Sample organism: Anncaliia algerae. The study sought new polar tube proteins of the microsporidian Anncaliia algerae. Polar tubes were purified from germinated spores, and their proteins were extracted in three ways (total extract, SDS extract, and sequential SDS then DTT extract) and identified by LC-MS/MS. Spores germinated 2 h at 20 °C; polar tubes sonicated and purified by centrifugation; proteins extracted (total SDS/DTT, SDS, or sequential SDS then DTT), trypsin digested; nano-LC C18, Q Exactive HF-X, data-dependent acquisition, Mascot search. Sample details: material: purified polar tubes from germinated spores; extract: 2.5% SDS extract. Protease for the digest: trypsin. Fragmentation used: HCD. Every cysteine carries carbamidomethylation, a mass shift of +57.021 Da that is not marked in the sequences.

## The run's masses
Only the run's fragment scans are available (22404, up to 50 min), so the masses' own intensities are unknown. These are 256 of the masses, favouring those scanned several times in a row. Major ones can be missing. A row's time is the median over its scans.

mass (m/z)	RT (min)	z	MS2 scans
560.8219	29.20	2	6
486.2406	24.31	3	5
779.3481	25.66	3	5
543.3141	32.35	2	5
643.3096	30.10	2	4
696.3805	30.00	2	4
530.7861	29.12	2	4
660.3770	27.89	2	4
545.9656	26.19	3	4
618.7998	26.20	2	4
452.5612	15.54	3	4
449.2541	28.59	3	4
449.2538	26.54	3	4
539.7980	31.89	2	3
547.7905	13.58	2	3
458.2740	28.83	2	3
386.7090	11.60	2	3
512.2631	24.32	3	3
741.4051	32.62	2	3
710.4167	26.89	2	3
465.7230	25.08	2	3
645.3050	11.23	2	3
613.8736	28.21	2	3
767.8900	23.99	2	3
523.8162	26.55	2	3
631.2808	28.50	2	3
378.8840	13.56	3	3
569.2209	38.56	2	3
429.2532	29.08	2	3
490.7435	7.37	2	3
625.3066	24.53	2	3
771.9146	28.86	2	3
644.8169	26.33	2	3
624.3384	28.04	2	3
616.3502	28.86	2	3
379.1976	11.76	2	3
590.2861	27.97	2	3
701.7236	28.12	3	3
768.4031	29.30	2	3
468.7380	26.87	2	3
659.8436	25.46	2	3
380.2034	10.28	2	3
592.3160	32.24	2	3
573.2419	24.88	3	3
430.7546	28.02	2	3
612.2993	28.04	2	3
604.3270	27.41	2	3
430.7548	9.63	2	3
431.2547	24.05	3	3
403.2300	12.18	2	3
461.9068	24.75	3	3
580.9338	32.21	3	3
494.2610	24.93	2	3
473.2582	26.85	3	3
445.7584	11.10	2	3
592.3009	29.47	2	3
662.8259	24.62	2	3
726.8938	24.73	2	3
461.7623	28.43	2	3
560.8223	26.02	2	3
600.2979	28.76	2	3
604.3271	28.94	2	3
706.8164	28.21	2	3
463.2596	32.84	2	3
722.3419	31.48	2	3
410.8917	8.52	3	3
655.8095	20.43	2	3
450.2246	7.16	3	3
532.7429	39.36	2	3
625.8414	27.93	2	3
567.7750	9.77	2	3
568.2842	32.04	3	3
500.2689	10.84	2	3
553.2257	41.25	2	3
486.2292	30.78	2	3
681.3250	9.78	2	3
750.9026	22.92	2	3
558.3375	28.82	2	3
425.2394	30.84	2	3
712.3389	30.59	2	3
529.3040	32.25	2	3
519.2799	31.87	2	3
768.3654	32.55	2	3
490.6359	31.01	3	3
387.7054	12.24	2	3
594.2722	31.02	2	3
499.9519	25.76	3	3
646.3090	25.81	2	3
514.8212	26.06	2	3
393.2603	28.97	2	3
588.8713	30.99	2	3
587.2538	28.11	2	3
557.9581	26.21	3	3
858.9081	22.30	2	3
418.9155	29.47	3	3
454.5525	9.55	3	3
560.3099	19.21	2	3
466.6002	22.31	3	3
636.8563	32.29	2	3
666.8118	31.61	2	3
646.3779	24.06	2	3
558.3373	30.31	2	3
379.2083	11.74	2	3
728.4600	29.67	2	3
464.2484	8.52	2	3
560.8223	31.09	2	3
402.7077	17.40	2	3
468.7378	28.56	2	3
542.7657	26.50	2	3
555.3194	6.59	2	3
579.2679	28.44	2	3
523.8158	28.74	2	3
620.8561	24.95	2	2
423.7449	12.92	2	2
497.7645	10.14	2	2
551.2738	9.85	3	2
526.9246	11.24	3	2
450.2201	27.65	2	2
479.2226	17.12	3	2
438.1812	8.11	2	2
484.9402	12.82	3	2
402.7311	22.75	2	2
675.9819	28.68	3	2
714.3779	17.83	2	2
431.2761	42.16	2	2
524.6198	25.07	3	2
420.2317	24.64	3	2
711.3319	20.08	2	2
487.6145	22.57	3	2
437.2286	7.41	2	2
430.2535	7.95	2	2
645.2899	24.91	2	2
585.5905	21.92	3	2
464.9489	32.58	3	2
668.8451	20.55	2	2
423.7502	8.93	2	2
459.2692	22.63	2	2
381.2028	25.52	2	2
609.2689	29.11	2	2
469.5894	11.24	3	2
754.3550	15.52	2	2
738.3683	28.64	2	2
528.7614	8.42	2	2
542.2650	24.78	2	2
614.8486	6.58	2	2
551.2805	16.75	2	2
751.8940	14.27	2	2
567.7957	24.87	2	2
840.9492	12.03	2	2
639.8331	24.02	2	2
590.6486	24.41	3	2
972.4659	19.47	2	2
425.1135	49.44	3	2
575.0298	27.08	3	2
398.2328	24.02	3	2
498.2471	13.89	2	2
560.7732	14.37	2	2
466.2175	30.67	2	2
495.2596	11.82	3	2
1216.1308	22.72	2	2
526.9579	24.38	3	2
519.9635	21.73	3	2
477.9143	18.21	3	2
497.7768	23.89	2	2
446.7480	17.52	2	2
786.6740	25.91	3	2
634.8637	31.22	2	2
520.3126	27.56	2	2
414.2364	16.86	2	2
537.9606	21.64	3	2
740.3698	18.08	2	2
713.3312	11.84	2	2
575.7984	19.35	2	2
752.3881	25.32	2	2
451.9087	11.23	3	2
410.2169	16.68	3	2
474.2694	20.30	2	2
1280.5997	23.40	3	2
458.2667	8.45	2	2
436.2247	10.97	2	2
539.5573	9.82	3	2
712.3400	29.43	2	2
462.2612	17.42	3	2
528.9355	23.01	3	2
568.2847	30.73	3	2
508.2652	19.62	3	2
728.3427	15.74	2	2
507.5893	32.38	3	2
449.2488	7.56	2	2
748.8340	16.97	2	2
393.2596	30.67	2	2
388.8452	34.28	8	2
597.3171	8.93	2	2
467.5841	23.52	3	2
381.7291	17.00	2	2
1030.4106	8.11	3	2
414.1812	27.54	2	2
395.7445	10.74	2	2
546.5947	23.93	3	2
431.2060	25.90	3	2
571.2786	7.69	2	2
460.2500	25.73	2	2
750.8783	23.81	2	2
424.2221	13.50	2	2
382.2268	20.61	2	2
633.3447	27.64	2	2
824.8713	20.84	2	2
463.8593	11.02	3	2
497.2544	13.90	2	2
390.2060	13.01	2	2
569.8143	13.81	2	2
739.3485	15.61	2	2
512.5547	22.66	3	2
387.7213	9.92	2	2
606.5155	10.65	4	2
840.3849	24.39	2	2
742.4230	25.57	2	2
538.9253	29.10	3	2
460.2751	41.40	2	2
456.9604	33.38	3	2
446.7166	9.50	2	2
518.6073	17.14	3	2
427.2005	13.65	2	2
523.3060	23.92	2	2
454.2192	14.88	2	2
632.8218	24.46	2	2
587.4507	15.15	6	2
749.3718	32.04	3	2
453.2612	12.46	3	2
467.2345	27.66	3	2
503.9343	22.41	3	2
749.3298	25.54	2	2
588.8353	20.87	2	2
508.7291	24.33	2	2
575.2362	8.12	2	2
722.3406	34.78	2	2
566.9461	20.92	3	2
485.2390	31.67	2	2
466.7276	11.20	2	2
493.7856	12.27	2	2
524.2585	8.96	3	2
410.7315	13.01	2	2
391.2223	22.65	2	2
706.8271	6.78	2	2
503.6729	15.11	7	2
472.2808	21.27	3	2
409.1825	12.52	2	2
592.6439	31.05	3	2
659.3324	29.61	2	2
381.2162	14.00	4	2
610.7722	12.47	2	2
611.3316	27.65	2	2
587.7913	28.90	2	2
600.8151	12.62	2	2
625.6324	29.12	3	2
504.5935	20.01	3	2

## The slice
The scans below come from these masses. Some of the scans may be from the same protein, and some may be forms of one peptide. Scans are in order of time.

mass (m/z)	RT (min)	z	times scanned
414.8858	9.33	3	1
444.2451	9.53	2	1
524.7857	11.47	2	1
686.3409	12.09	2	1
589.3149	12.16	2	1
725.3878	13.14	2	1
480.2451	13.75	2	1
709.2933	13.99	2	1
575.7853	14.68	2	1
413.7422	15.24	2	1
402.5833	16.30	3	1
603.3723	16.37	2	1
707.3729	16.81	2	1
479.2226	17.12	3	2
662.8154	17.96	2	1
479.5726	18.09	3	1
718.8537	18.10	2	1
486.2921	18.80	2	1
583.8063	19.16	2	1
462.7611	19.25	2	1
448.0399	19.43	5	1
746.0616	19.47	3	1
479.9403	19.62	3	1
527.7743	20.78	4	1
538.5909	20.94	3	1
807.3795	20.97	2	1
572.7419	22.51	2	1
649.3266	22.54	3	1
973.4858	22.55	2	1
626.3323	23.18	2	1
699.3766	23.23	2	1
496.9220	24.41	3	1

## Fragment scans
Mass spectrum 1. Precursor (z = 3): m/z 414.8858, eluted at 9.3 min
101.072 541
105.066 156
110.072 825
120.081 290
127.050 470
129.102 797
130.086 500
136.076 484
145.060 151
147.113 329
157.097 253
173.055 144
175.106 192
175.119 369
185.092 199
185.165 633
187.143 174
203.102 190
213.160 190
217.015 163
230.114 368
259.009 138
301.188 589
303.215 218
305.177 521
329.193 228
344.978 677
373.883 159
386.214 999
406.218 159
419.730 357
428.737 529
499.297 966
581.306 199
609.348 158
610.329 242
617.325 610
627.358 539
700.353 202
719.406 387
Labelled peaks:
175.12,y1 +R
303.22,y2 +K
719.41,y6
428.74,y7++ +H
173.06,b2 +GD
419.73,y7-H2O++
145.06,a2
110.07,imm H
Top candidate: GDTLHSSELKR
Confidence: likely
Lower-ranked matches: -
Source protein: TIP49 P-loop domain-containing protein (H312_02365, A0A059EZE6), if the peptide is right

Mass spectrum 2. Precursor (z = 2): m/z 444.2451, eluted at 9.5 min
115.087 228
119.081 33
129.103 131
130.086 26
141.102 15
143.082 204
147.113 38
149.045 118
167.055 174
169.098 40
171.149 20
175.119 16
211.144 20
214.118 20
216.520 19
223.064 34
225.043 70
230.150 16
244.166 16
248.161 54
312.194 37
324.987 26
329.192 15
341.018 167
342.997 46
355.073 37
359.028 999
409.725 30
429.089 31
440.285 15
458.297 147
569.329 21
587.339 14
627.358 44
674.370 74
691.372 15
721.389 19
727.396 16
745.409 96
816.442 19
Labelled peaks:
147.11,y1 +K
248.16,y2 +T
458.30,y4 +PL
587.34,y5 +E
674.37,y6 +S
745.41,y7 +A
816.44,y8 +A
143.08,b2 +AA
214.12,b3 +A
129.10,y1-H2O
130.09,y1-NH3
230.15,y2-H2O
440.29,y4-H2O
569.33,y5-H2O
727.40,y7-H2O
115.09,a2
312.19,internal PLT
Top candidate: AAASEPLTK
Confidence: near certain
Lower-ranked matches: -
Source protein: Uncharacterized protein (H312_02039, A0A059EWU5)

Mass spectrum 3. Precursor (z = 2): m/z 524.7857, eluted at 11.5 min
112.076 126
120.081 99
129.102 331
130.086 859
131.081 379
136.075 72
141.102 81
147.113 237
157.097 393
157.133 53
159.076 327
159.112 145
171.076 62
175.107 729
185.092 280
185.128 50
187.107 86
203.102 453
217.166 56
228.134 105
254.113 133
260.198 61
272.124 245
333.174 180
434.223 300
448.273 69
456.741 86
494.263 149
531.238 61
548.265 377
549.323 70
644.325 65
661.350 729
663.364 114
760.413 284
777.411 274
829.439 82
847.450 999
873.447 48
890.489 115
Labelled peaks:
147.11,y1 +K
260.20,y2 +L
448.27,y4 +ST
549.32,y5 +T
663.36,y6 +N
777.41,y7 +N
890.49,y8 +L
159.08,b2 +SA
129.10,y1-H2O
130.09,y1-NH3
131.08,a2
Top candidate: SALNNTSTLK
Confidence: near certain
Lower-ranked matches: -
Source protein: TIP49 P-loop domain-containing protein (H312_02365, A0A059EZE6)

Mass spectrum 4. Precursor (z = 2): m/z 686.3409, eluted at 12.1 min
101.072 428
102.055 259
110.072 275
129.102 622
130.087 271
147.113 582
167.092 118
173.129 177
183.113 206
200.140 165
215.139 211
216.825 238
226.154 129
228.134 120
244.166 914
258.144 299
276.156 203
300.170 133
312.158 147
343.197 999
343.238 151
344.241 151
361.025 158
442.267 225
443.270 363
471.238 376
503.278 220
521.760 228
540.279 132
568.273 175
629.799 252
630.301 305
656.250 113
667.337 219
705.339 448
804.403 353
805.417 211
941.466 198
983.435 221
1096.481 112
Labelled peaks:
147.11,y1 +K
276.16,y2 +E
503.28,y4 +NL
705.34,y6 +SD
804.40,y7 +V
941.47,y8 +H
471.24,y8++
521.76,y9++ +T
629.80,y11++ +SE
568.27,b5
667.34,b6 +V
983.44,b9 +SDN
129.10,y1-H2O
130.09,y1-NH3
258.14,y2-H2O
183.11,b2-H2O
312.16,b3-H2O
173.13,a2
540.28,a5
200.14,internal NL-CO
228.13,internal NL
102.06,imm E
110.07,imm H
630.30,y11++ M+1
Top candidate: ISETHVSDNLEK
Confidence: near certain
Lower-ranked matches: -
Source protein: GOLD domain-containing protein (H312_00606, A0A059F3V6)

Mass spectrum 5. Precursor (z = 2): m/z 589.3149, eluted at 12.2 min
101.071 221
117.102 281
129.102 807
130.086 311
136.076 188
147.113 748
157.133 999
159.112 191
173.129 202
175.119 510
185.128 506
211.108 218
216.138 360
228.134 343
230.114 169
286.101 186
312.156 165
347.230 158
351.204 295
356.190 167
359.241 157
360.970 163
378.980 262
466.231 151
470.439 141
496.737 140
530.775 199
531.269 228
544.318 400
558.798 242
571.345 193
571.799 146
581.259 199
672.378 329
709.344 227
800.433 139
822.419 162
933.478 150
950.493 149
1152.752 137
Labelled peaks:
147.11,y1 +K
351.20,y3 +GF
466.23,y4 +D
581.26,y5 +D
709.34,y6 +K
822.42,y7 +L
950.49,y8 +Q
228.13,b2 +VQ
356.19,b3 +Q
129.10,y1-H2O
130.09,y1-NH3
933.48,y8-NH3
530.78,y9-H2O++
531.27,y9-NH3++
211.11,b2-NH3
101.07,imm Q
Top candidate: VQQLKDDGFK
Confidence: near certain
Lower-ranked matches: -
Source protein: 60S ribosomal protein L12 (H312_00308, A0A059F503)

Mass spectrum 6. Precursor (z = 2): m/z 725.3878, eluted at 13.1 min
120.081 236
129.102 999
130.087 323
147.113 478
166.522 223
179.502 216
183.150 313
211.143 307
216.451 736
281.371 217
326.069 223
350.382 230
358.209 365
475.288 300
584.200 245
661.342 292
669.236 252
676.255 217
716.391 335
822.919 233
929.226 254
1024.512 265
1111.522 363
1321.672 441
Labelled peaks:
147.11,y1 +K
475.29,y5
1024.51,y10
1321.67,y13 +PLS
661.34,y13++
129.10,y1-H2O
130.09,y1-NH3
716.39,precursor-H2O++
120.08,imm F
Top candidate: KPLSNSNSFAGTVK
Confidence: very likely
Lower-ranked matches: -
Source protein: 60S ribosomal protein L12 (H312_00308, A0A059F503)

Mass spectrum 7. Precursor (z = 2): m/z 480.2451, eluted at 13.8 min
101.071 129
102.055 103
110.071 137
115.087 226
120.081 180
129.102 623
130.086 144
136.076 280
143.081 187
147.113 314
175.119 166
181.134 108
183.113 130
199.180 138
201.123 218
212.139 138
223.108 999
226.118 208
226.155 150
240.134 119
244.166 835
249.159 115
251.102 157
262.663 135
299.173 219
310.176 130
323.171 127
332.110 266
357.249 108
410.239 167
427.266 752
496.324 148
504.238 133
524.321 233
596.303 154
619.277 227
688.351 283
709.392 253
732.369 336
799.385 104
Labelled peaks:
147.11,y1 +K
310.18,y2 +Y
596.30,y5 +ASQ
709.39,y6 +L
251.10,b2 +SY
129.10,y1-H2O
130.09,y1-NH3
223.11,a2
101.07,imm Q
136.08,imm Y
Top candidate: SYLASQYK
Confidence: likely
Lower-ranked matches: -
Source protein: TIP49 P-loop domain-containing protein (H312_02365, A0A059EZE6), if the peptide is right

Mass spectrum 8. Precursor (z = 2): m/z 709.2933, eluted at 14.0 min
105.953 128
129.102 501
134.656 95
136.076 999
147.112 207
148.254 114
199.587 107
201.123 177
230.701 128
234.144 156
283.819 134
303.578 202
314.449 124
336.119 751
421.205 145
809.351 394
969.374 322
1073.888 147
Labelled peaks:
147.11,y1 +K
234.14,y2 +S
809.35,y7
969.37,y8 +C
336.12,b3 +YGD
129.10,y1-H2O
136.08,imm Y
Top candidate: YGDLCSTEEESK
Confidence: very likely
Lower-ranked matches: -
Source protein: Profilin (H312_01450, A0A059F1K7)

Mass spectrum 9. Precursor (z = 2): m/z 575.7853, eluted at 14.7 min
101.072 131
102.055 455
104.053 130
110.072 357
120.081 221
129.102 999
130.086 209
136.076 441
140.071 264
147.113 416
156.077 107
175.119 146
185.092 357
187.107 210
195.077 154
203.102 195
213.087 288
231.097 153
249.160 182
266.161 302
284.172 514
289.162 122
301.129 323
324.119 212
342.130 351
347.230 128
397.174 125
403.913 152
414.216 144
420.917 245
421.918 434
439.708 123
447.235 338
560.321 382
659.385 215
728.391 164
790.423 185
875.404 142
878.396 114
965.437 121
Labelled peaks:
147.11,y1 +K
284.17,y2 +H
447.24,y3 +Y
560.32,y4 +I
659.39,y5 +V
790.42,y6 +M
231.10,b2 +ET
129.10,y1-H2O
130.09,y1-NH3
266.16,y2-H2O
213.09,b2-H2O
342.13,b3-H2O
102.06,a1
203.10,a2
301.13,internal YH
414.22,internal IYH
104.05,imm M
110.07,imm H
136.08,imm Y
Top candidate: ETEMVIYHK selected as M+1
Confidence: near certain
Lower-ranked matches: -
Source protein: Glucosamine 6-phosphate N-acetyltransferase (H312_03220, A0A059EWV6)

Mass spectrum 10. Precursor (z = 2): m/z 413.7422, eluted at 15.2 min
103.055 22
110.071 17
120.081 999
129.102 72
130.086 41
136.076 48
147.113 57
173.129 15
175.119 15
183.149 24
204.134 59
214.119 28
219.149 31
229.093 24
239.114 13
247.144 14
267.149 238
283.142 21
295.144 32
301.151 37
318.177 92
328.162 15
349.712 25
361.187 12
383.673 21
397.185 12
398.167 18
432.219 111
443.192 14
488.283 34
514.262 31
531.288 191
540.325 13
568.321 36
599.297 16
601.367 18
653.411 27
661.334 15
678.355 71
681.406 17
Labelled peaks:
147.11,y1 +K
204.13,y2 +G
318.18,y3 +N
488.28,y5 +GL
601.37,y6 +L
349.71,y7++ +P
129.10,y1-H2O
130.09,y1-NH3
301.15,y3-NH3
Top candidate: AGPLGLNGK
Confidence: very likely
Lower-ranked matches: -
Source protein: 60S ribosomal protein L12 (H312_00308, A0A059F503)

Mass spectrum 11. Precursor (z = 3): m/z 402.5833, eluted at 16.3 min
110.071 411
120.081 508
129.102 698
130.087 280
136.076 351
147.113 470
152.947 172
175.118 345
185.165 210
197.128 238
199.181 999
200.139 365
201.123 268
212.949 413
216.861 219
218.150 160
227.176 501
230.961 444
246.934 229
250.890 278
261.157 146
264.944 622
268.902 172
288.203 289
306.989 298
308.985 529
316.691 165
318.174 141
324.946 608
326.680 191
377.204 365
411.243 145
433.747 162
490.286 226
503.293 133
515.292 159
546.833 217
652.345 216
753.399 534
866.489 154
Labelled peaks:
147.11,y1 +K
515.29,y4 +DRP
652.35,y5 +H
326.68,y5++
753.40,y6 +T
377.20,y6++
866.49,y7 +L
433.75,y7++
490.29,y8++ +L
546.83,y9++ +L
227.18,b2 +IL
129.10,y1-H2O
130.09,y1-NH3
199.18,a2
110.07,imm H
Top candidate: ILLLTHDRPK
Confidence: near certain
Lower-ranked matches: -
Source protein: Cullin family profile domain-containing protein (H312_00744, A0A059F3Q7)

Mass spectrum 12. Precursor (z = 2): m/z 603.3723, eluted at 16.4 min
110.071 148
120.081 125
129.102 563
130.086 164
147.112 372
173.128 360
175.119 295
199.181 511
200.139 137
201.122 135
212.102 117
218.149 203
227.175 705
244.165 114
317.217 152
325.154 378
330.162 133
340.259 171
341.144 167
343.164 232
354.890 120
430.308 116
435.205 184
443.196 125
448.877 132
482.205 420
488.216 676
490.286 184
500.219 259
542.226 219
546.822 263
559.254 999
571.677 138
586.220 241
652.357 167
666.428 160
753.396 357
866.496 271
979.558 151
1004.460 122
The same neutral mass as scan 11, in a different charge state and at about the same time. The peaks in common include scan 11's b2, y1, y5, y6, y8++ and y9++.
Labelled peaks:
147.11,y1 +K
244.17,y2 +P
652.36,y5 +HDR
753.40,y6 +T
979.56,y8 +LL
490.29,y8++
546.82,y9++ +L
227.18,b2 +IL
340.26,b3 +L
129.10,y1-H2O
130.09,y1-NH3
199.18,a2
110.07,imm H
Top candidate: ILLLTHDRPK
Confidence: near certain
Lower-ranked matches: -
Source protein: Cullin family profile domain-containing protein (H312_00744, A0A059F3Q7)

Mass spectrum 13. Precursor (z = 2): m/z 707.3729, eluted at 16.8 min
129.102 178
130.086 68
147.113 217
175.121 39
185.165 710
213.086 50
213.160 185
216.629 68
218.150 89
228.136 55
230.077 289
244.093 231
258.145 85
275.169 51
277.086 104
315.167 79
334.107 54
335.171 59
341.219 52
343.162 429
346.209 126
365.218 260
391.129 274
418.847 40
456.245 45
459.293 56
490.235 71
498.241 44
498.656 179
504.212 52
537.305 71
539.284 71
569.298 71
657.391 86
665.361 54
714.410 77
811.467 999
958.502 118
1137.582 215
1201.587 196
Labelled peaks:
147.11,y1 +K
275.17,y2 +Q
346.21,y3 +A
459.29,y4 +L
657.39,y6 +PT
714.41,y7 +G
811.47,y8 +P
958.50,y9 +M(ox)
1201.59,y12 +GGE
213.16,b2 +VI
456.25,b5 +GGE
129.10,y1-H2O
130.09,y1-NH3
258.15,y2-NH3
1137.58,y12-CH4SO
539.28,b6-CH4SO
185.17,a2
228.14,internal IGG
244.09,internal GGE
277.09,internal EM(ox)
334.11,internal GEM(ox)
391.13,internal GGEM(ox)
537.31,internal PGPTLA
Top candidate: VIGGEM(ox)PGPTLAQK
Confidence: near certain
Lower-ranked matches: -
Source protein: 60S ribosomal protein L12 (H312_00308, A0A059F503)

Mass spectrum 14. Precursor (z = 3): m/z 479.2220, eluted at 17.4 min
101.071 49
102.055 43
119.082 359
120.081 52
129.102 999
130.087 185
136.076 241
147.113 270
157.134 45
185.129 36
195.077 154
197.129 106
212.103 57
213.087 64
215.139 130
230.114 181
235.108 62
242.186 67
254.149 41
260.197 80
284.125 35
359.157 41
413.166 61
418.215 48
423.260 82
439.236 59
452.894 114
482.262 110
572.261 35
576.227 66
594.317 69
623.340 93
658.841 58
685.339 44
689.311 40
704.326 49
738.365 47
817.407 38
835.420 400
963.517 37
Labelled peaks:
147.11,y1 +K
704.33,y5
817.41,y6 +L
129.10,y1-H2O
130.09,y1-NH3
102.06,a1
215.14,a2
101.07,imm Q
136.08,imm Y
Top candidate: EITCDLEHYQK
Confidence: very likely
Lower-ranked matches: -
Source protein: Importin N-terminal domain-containing protein (H312_02335, A0A059EZI2)

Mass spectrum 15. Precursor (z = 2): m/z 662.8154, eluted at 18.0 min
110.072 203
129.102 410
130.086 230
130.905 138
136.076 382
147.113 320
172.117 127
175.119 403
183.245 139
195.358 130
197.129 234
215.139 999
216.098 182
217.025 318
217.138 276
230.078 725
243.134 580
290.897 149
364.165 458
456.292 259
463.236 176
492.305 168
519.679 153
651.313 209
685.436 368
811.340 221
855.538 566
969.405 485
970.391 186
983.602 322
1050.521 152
Labelled peaks:
147.11,y1 +K
364.17,y3 +GC
463.24,y4 +V
651.31,y6 +TS
811.34,y7 +C
969.41,y9 +GT
243.13,b2 +EI
129.10,y1-H2O
130.09,y1-NH3
215.14,a2
Top candidate: EILGTCTSVGCK
Confidence: near certain
Lower-ranked matches: -
Source protein: 60S ribosomal protein L12 (H312_00308, A0A059F503)

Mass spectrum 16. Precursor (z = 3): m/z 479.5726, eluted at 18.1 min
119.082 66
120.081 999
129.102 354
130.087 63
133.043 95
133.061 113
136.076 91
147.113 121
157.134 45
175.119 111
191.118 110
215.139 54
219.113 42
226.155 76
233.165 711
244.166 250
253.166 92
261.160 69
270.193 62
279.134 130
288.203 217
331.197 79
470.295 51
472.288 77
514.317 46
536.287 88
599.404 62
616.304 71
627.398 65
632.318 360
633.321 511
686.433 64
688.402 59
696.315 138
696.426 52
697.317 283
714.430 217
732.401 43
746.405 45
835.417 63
Labelled peaks:
175.12,y1 +R
288.20,y2 +I
732.40,y6
219.11,b2 +FA
270.19,y2-H2O
191.12,a2
120.08,imm F
Top candidate: FALDEESNKDIR
Confidence: very likely
Lower-ranked matches: -
Source protein: Cullin family profile domain-containing protein (H312_00744, A0A059F3Q7)

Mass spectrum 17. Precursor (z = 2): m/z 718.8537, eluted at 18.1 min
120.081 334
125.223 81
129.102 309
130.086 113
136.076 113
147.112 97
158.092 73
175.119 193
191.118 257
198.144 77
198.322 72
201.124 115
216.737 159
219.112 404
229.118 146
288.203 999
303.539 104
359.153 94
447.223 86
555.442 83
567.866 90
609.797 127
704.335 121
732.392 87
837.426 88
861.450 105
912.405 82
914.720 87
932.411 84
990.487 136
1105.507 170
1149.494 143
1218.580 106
The same neutral mass as scan 16, in a different charge state and at about the same time. Recurring here: scan 16's b2, y1, y2 and y6.
Labelled peaks:
175.12,y1 +R
288.20,y2 +I
732.39,y6
861.45,y7 +E
990.49,y8 +E
1105.51,y9 +D
1218.58,y10 +L
609.80,y10++
219.11,b2 +FA
447.22,b4 +LD
1149.49,b10
158.09,y1-NH3
191.12,a2
201.12,internal LD-CO
229.12,internal LD
120.08,imm F
Top candidate: FALDEESNKDIR
Confidence: near certain
Lower-ranked matches: -
Source protein: Cullin family profile domain-containing protein (H312_00744, A0A059F3Q7)

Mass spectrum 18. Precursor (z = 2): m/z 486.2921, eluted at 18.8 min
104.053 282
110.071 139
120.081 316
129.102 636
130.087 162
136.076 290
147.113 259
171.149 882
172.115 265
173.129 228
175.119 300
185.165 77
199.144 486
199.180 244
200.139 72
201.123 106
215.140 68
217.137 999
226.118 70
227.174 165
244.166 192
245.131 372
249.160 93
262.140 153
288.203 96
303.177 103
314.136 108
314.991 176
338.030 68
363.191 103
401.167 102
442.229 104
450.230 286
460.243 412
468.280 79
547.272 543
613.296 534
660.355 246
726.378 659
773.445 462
Labelled peaks:
147.11,y1 +K
262.14,y2 +D
363.19,y3 +T
460.24,y4 +P
547.27,y5 +S
660.36,y6 +I
773.45,y7 +I
199.14,b2 +VV
129.10,y1-H2O
130.09,y1-NH3
442.23,y4-H2O
171.15,a2
314.14,internal PTD
401.17,internal SPTD
Top candidate: VVIISPTDK
Confidence: near certain
Lower-ranked matches: -
Source protein: Calcineurin-like phosphoesterase domain-containing protein (H312_00213, A0A059F4R6)

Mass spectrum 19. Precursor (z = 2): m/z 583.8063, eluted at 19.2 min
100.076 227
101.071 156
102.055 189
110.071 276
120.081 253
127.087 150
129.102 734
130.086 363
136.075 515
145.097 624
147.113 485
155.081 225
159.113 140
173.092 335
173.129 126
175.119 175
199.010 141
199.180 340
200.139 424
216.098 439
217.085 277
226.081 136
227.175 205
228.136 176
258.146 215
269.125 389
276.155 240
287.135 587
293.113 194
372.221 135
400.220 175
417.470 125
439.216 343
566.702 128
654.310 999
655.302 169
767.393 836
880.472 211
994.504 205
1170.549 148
Labelled peaks:
147.11,y1 +K
276.16,y2 +E
439.22,y3 +Y
654.31,y5 +SQ
767.39,y6 +I
880.47,y7 +L
994.50,y8 +N
173.09,b2 +AT
287.14,b3 +N
400.22,b4 +L
129.10,y1-H2O
130.09,y1-NH3
258.15,y2-H2O
155.08,b2-H2O
269.13,b3-H2O
145.10,a2
372.22,a4
199.18,internal LI-CO
200.14,internal NL-CO
216.10,internal TN
227.18,internal LI
228.14,internal NL
293.11,internal YE
101.07,imm Q
102.06,imm E
136.08,imm Y
Top candidate: ATNLISQYEK
Confidence: near certain
Lower-ranked matches: -
Source protein: Uncharacterized protein (H312_01255, A0A059F253)

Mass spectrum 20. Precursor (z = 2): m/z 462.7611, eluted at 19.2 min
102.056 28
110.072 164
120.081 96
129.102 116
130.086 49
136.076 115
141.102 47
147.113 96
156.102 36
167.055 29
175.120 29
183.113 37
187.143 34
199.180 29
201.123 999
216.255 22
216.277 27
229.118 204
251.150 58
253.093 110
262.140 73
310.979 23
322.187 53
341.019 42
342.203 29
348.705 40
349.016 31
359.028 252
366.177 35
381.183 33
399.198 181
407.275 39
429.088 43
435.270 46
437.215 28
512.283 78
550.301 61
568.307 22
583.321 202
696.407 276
Labelled peaks:
147.11,y1 +K
262.14,y2 +D
399.20,y3 +H
512.28,y4 +L
583.32,y5 +A
696.41,y6 +L
348.71,y6++
229.12,b2 +DI
342.20,b3 +L
129.10,y1-H2O
130.09,y1-NH3
201.12,a2
251.15,internal LH
253.09,internal HD
322.19,internal ALH
366.18,internal LHD
435.27,internal LALH
437.22,internal ALHD
110.07,imm H
Top candidate: DILALHDK
Confidence: near certain
Lower-ranked matches: -
Source protein: Cullin family profile domain-containing protein (H312_00744, A0A059F3Q7)

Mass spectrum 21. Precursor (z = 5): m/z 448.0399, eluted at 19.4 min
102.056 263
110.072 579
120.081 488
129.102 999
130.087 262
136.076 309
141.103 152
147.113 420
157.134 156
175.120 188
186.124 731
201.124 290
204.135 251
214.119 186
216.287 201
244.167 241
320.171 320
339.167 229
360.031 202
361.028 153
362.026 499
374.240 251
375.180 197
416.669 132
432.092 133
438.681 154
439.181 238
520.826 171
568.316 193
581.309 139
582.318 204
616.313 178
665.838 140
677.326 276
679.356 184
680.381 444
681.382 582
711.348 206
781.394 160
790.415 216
Labelled peaks:
147.11,y1 +K
204.14,y2 +G
374.24,y4 +GI
568.32,y6 +GH
616.31,y11++
665.84,y12++ +V
129.10,y1-H2O
130.09,y1-NH3
186.12,y2-H2O
679.36,y7-NH3
320.17,b3-NH3
677.33,b6-NH3
339.17,b6-NH3++
790.42,b7-NH3
102.06,imm E
110.07,imm H
136.08,imm Y
Top candidate: KAHIEDIVVDKEYQGHGIGK
Confidence: very likely
Lower-ranked matches: -
Source protein: Glucosamine 6-phosphate N-acetyltransferase (H312_03220, A0A059EWV6)

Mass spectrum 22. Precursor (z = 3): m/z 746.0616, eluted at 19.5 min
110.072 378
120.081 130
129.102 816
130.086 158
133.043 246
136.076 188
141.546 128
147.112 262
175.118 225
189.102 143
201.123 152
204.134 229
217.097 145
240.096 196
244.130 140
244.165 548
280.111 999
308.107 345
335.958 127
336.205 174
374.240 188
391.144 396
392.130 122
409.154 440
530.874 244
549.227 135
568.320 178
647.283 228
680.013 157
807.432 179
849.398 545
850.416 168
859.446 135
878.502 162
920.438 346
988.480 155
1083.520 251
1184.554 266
The same neutral mass as scan 21, in a different charge state and at about the same time. Shared peaks include that scan's y1, y2, y4 and y6.
Labelled peaks:
147.11,y1 +K
204.13,y2 +G
374.24,y4 +GI
568.32,y6 +GH
859.45,y8 +YQ
988.48,y9 +E
807.43,b7
129.10,y1-H2O
130.09,y1-NH3
110.07,imm H
136.08,imm Y
Top candidate: KAHIEDIVVDKEYQGHGIGK
Confidence: very likely
Lower-ranked matches: -
Source protein: Glucosamine 6-phosphate N-acetyltransferase (H312_03220, A0A059EWV6)

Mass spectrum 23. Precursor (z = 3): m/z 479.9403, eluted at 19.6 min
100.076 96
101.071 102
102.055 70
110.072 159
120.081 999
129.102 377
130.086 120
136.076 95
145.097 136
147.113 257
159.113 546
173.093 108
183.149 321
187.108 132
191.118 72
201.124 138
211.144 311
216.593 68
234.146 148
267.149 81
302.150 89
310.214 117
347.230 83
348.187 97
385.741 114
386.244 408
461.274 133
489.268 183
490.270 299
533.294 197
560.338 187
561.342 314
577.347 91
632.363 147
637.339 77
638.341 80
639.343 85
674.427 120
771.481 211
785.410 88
Labelled peaks:
147.11,y1 +K
234.15,y2 +S
347.23,y3 +I
533.29,y5 +GE
267.15,y5++
632.36,y6 +V
577.35,b5
129.10,y1-H2O
130.09,y1-NH3
101.07,imm Q
102.06,imm E
110.07,imm H
Top candidate: VLHNLTQVGEISK
Confidence: near certain
Lower-ranked matches: -
Source protein: Glucosamine 6-phosphate N-acetyltransferase (H312_03220, A0A059EWV6)

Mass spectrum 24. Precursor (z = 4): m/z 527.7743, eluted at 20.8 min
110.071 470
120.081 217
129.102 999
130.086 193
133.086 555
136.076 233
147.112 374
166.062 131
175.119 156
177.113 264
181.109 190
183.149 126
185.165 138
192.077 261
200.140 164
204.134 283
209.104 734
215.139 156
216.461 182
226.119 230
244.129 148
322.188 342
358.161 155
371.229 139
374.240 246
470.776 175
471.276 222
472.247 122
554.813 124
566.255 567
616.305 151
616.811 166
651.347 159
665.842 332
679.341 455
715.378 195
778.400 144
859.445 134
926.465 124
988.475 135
Against scan 22, the neutral mass is about 128.09 Da lighter. Shared peaks include that scan's y1, y2, y4, y8 and y9. Moved by the same mass: scan 22's b7 to 679.34 (b6 here).
Labelled peaks:
147.11,y1 +K
204.13,y2 +G
374.24,y4 +GI
859.45,y8
988.48,y9 +E
616.31,y11++ +DK
665.84,y12++ +V
715.38,y13++ +V
209.10,b2 +AH
322.19,b3 +I
226.12,b4++ +E
566.26,b5 +D
679.34,b6 +I
778.40,b7 +V
129.10,y1-H2O
130.09,y1-NH3
616.81,b11-NH3++
181.11,a2
651.35,a6
244.13,internal DK
358.16,internal IED
110.07,imm H
136.08,imm Y
Top candidate: AHIEDIVVDKEYQGHGIGK
Confidence: near certain
Lower-ranked matches: -
Source protein: Glucosamine 6-phosphate N-acetyltransferase (H312_03220, A0A059EWV6)

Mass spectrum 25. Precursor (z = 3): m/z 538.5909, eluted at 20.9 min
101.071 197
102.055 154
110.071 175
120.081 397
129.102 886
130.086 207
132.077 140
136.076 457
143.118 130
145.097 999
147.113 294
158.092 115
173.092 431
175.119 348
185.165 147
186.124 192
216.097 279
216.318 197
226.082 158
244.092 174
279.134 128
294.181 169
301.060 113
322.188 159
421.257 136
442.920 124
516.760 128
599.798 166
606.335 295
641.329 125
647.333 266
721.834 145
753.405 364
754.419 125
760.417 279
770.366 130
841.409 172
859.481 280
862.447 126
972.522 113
Labelled peaks:
175.12,y1 +R
322.19,y2 +F
421.26,y3 +V
606.34,y5 +NA
753.41,y6 +F
599.80,y10++
173.09,b2 +TA
158.09,y1-NH3
145.10,a2
102.06,imm E
120.08,imm F
Top candidate: TANEDSDKFNAVFR
Confidence: near certain
Lower-ranked matches: -
Source protein: GOLD domain-containing protein (H312_00606, A0A059F3V6)

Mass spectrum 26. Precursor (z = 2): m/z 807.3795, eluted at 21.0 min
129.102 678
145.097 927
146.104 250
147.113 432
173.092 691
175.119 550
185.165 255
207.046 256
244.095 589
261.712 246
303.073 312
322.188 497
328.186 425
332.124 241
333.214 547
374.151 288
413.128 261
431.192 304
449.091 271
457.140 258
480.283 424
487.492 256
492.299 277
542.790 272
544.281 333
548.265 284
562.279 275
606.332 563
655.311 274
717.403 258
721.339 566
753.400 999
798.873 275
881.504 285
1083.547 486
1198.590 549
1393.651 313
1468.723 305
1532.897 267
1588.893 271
The same neutral mass as scan 25, in a different charge state and at about the same time. Shared peaks include that scan's b2, y1, y2, y5 and y6.
Labelled peaks:
175.12,y1 +R
322.19,y2 +F
492.30,y4 +AV
606.33,y5 +N
753.40,y6 +F
881.50,y7 +K
1083.55,y9 +SD
1198.59,y10 +D
721.34,y12++ +NE
173.09,b2 +TA
655.31,y11-H2O++
145.10,a2
798.87,precursor-NH3++
244.10,internal NE
Top candidate: TANEDSDKFNAVFR
Confidence: near certain
Lower-ranked matches: -
Source protein: GOLD domain-containing protein (H312_00606, A0A059F3V6)

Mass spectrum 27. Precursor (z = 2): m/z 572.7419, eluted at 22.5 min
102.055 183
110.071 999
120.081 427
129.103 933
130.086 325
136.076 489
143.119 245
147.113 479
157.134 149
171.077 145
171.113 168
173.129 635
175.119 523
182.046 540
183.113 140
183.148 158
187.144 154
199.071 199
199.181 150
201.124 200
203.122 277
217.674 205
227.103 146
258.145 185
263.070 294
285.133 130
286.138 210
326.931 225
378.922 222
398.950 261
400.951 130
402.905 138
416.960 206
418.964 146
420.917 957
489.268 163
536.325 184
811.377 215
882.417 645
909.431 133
Labelled peaks:
175.12,y1 +R
811.38,y6
882.42,y7 +A
263.07,b2 +DM(ox)
199.07,b2-CH4SO
120.08,imm F
Top candidate: DM(ox)ACDTFLR
Confidence: near certain
Lower-ranked matches: -
Source protein: Importin N-terminal domain-containing protein (H312_02335, A0A059EZI2)

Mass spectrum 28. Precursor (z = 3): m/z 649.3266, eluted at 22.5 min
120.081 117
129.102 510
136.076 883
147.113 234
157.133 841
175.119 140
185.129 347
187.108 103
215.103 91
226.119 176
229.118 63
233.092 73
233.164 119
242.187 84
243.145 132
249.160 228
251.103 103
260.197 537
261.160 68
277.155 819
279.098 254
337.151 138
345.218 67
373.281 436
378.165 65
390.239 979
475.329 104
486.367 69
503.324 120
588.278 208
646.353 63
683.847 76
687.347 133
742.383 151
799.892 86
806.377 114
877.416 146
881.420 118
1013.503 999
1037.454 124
Labelled peaks:
175.12,y1 +R
588.28,y4 +SYY
687.35,y5 +V
1013.50,y8 +PTQ
742.38,y12++
799.89,y13++ +D
881.42,y14++ +Y
185.13,b2 +AL
683.85,y11-H2O++
877.42,b15-H2O++
157.13,a2
187.11,internal VS
215.10,internal DV
229.12,internal VE
233.09,internal SY-H2O
243.15,internal NK
249.16,internal LY-CO
251.10,internal SY
277.16,internal LY
279.10,internal YD
378.17,internal YDV
136.08,imm Y
Top candidate: ALYDVENKPTQVSYYR
Confidence: very likely
Lower-ranked matches: -
Source protein: GOLD domain-containing protein (H312_00606, A0A059F3V6)

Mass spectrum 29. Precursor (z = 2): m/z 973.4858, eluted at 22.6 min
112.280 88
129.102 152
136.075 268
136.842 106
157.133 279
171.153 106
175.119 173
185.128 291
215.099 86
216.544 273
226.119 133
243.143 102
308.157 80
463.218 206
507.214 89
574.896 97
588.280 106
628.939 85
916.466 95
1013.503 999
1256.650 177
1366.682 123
Same neutral mass as scan 28, in a different charge state and at about the same time. Recurring here: scan 28's b2, y1, y4 and y8.
Labelled peaks:
175.12,y1 +R
588.28,y4 +SYY
916.47,y7 +TQV
1013.50,y8 +P
185.13,b2 +AL
463.22,b4 +YD
1366.68,y11-H2O
157.13,a2
243.14,internal NK
136.08,imm Y
Top candidate: ALYDVENKPTQVSYYR
Confidence: very likely
Lower-ranked matches: -
Source protein: GOLD domain-containing protein (H312_00606, A0A059F3V6)

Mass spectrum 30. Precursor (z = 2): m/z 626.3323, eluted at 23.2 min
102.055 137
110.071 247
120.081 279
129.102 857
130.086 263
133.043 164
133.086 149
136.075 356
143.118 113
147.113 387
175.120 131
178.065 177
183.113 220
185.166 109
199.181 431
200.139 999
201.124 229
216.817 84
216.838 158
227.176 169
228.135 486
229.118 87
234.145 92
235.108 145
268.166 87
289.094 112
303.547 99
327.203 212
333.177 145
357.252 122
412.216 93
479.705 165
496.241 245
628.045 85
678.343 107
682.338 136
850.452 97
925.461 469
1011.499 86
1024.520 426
Labelled peaks:
147.11,y1 +K
333.18,y3 +GE
496.24,y4 +Y
682.34,y6 +SV
925.46,y9 +SGV
1024.52,y10 +V
228.14,b2 +NL
327.20,b3 +V
129.10,y1-H2O
130.09,y1-NH3
200.14,a2
102.06,imm E
136.08,imm Y
Top candidate: NLVSGVSVYGEK
Confidence: near certain
Lower-ranked matches: -
Source protein: rRNA 2'-O-methyltransferase fibrillarin (H312_00437, A0A059F4P4)

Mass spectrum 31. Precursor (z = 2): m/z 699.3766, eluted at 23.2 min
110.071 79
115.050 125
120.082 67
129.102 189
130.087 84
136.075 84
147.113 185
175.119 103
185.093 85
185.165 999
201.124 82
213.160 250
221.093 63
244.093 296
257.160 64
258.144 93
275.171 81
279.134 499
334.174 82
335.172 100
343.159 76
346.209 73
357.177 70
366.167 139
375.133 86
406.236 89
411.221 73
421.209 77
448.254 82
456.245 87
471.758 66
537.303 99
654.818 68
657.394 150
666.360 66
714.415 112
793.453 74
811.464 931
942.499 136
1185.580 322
Against scan 13, the neutral mass is about 15.99 Da lighter. The peaks in common include scan 13's b2, b5, y1, y2, y3, y6, y7 and y8. Moved by the same mass: scan 13's y9 to 942.50, y12 to 1185.58.
Labelled peaks:
147.11,y1 +K
275.17,y2 +Q
346.21,y3 +A
657.39,y6 +PTL
714.42,y7 +G
811.46,y8 +P
406.24,y8++
942.50,y9 +M
471.76,y9++
1185.58,y12 +GGE
213.16,b2 +VI
456.25,b5 +GGE
129.10,y1-H2O
130.09,y1-NH3
257.16,y2-H2O
258.14,y2-NH3
793.45,y8-H2O
185.17,a2
115.05,internal GG
244.09,internal GGE
357.18,internal IGGE
375.13,internal GGEM
537.30,internal PGPTLA
Top candidate: VIGGEMPGPTLAQK
Confidence: near certain
Lower-ranked matches: -
Source protein: 60S ribosomal protein L12 (H312_00308, A0A059F503)

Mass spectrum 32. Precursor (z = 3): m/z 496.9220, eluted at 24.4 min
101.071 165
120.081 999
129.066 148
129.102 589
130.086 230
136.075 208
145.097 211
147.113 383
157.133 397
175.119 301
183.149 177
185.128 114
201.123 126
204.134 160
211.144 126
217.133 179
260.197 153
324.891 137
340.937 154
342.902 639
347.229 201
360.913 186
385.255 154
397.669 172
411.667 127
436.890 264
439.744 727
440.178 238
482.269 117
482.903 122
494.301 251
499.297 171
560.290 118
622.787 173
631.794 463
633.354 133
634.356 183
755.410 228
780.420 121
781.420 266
Labelled peaks:
147.11,y1 +K
260.20,y2 +L
347.23,y3 +S
494.30,y4 +F
755.41,y7 +GGF
560.29,b6
129.10,y1-H2O
130.09,y1-NH3
120.08,imm F
Top candidate: KM(ox)LGGGSSGGFFSLK
Confidence: very likely
Lower-ranked matches: -
Source protein: Uncharacterized protein (H312_02039, A0A059EWU5)

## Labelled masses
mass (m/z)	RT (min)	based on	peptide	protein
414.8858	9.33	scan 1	GDTLHSSELKR (uncertain)	TIP49 P-loop domain-containing protein (A0A059EZE6), if the peptide is right
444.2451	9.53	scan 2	AAASEPLTK	Uncharacterized protein (A0A059EWU5)
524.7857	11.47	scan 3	SALNNTSTLK	TIP49 P-loop domain-containing protein (A0A059EZE6)
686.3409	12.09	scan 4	ISETHVSDNLEK	GOLD domain-containing protein (A0A059F3V6)
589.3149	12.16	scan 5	VQQLKDDGFK	60S ribosomal protein L12 (A0A059F503)
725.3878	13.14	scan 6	KPLSNSNSFAGTVK	60S ribosomal protein L12 (A0A059F503)
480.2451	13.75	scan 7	SYLASQYK (uncertain)	TIP49 P-loop domain-containing protein (A0A059EZE6), if the peptide is right
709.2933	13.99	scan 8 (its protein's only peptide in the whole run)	YGDLCSTEEESK	Profilin (A0A059F1K7) (rests on one peptide)
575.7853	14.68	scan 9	ETEMVIYHK selected as M+1	Glucosamine 6-phosphate N-acetyltransferase (A0A059EWV6)
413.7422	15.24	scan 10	AGPLGLNGK	60S ribosomal protein L12 (A0A059F503)
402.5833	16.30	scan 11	ILLLTHDRPK	Cullin family profile domain-containing protein (A0A059F3Q7)
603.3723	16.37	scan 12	ILLLTHDRPK	Cullin family profile domain-containing protein (A0A059F3Q7)
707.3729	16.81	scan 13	VIGGEM(ox)PGPTLAQK	60S ribosomal protein L12 (A0A059F503)
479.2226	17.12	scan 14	EITCDLEHYQK	Importin N-terminal domain-containing protein (A0A059EZI2)
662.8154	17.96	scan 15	EILGTCTSVGCK	60S ribosomal protein L12 (A0A059F503)
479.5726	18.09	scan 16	FALDEESNKDIR	Cullin family profile domain-containing protein (A0A059F3Q7)
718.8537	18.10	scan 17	FALDEESNKDIR	Cullin family profile domain-containing protein (A0A059F3Q7)
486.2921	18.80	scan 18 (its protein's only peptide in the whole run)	VVIISPTDK	Calcineurin-like phosphoesterase domain-containing protein (A0A059F4R6) (rests on one peptide)
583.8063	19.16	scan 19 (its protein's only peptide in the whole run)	ATNLISQYEK	Uncharacterized protein (A0A059F253) (rests on one peptide)
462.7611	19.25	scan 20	DILALHDK	Cullin family profile domain-containing protein (A0A059F3Q7)
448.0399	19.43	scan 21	KAHIEDIVVDKEYQGHGIGK	Glucosamine 6-phosphate N-acetyltransferase (A0A059EWV6)
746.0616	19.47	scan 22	KAHIEDIVVDKEYQGHGIGK	Glucosamine 6-phosphate N-acetyltransferase (A0A059EWV6)
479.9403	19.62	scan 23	VLHNLTQVGEISK	Glucosamine 6-phosphate N-acetyltransferase (A0A059EWV6)
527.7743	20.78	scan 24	AHIEDIVVDKEYQGHGIGK	Glucosamine 6-phosphate N-acetyltransferase (A0A059EWV6)
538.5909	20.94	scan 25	TANEDSDKFNAVFR	GOLD domain-containing protein (A0A059F3V6)
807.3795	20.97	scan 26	TANEDSDKFNAVFR	GOLD domain-containing protein (A0A059F3V6)
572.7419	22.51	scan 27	DM(ox)ACDTFLR	Importin N-terminal domain-containing protein (A0A059EZI2)
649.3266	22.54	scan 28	ALYDVENKPTQVSYYR	GOLD domain-containing protein (A0A059F3V6)
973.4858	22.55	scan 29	ALYDVENKPTQVSYYR	GOLD domain-containing protein (A0A059F3V6)
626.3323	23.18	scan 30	NLVSGVSVYGEK	rRNA 2'-O-methyltransferase fibrillarin (A0A059F4P4)
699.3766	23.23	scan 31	VIGGEMPGPTLAQK	60S ribosomal protein L12 (A0A059F503)
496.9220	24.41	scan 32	KM(ox)LGGGSSGGFFSLK	Uncharacterized protein (A0A059EWU5)

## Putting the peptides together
- Scans 2 and 32: 2 peptides of Uncharacterized protein (H312_02039, A0A059EWU5). These scans cover residues 51-59 and 113-127 of its 154 residues.
- Scans 4, 25, 26, 28 and 29: 3 peptides of GOLD domain-containing protein (H312_00606, A0A059F3V6). These scans cover residues 50-79 and 150-161 of its 209 residues.
- Scans 5, 6, 10, 13, 15 and 31: 5 peptides of 60S ribosomal protein L12 (H312_00308, A0A059F503). These scans cover residues 6-15, 21-43 and 120-145 of its 168 residues.
- Scans 9, 21, 22, 23 and 24: 4 peptides of Glucosamine 6-phosphate N-acetyltransferase (H312_03220, A0A059EWV6). These scans cover residues 21-33, 79-98 and 137-145 of its 145 residues.
- Scans 11, 12, 16, 17 and 20: 3 peptides of Cullin family profile domain-containing protein (H312_00744, A0A059F3Q7). These scans cover residues 72-83, 169-176 and 376-385 of its 535 residues.
- Scans 14 and 27: 2 peptides of Importin N-terminal domain-containing protein (H312_02335, A0A059EZI2). These scans cover residues 580-588 and 617-627 of its 1010 residues.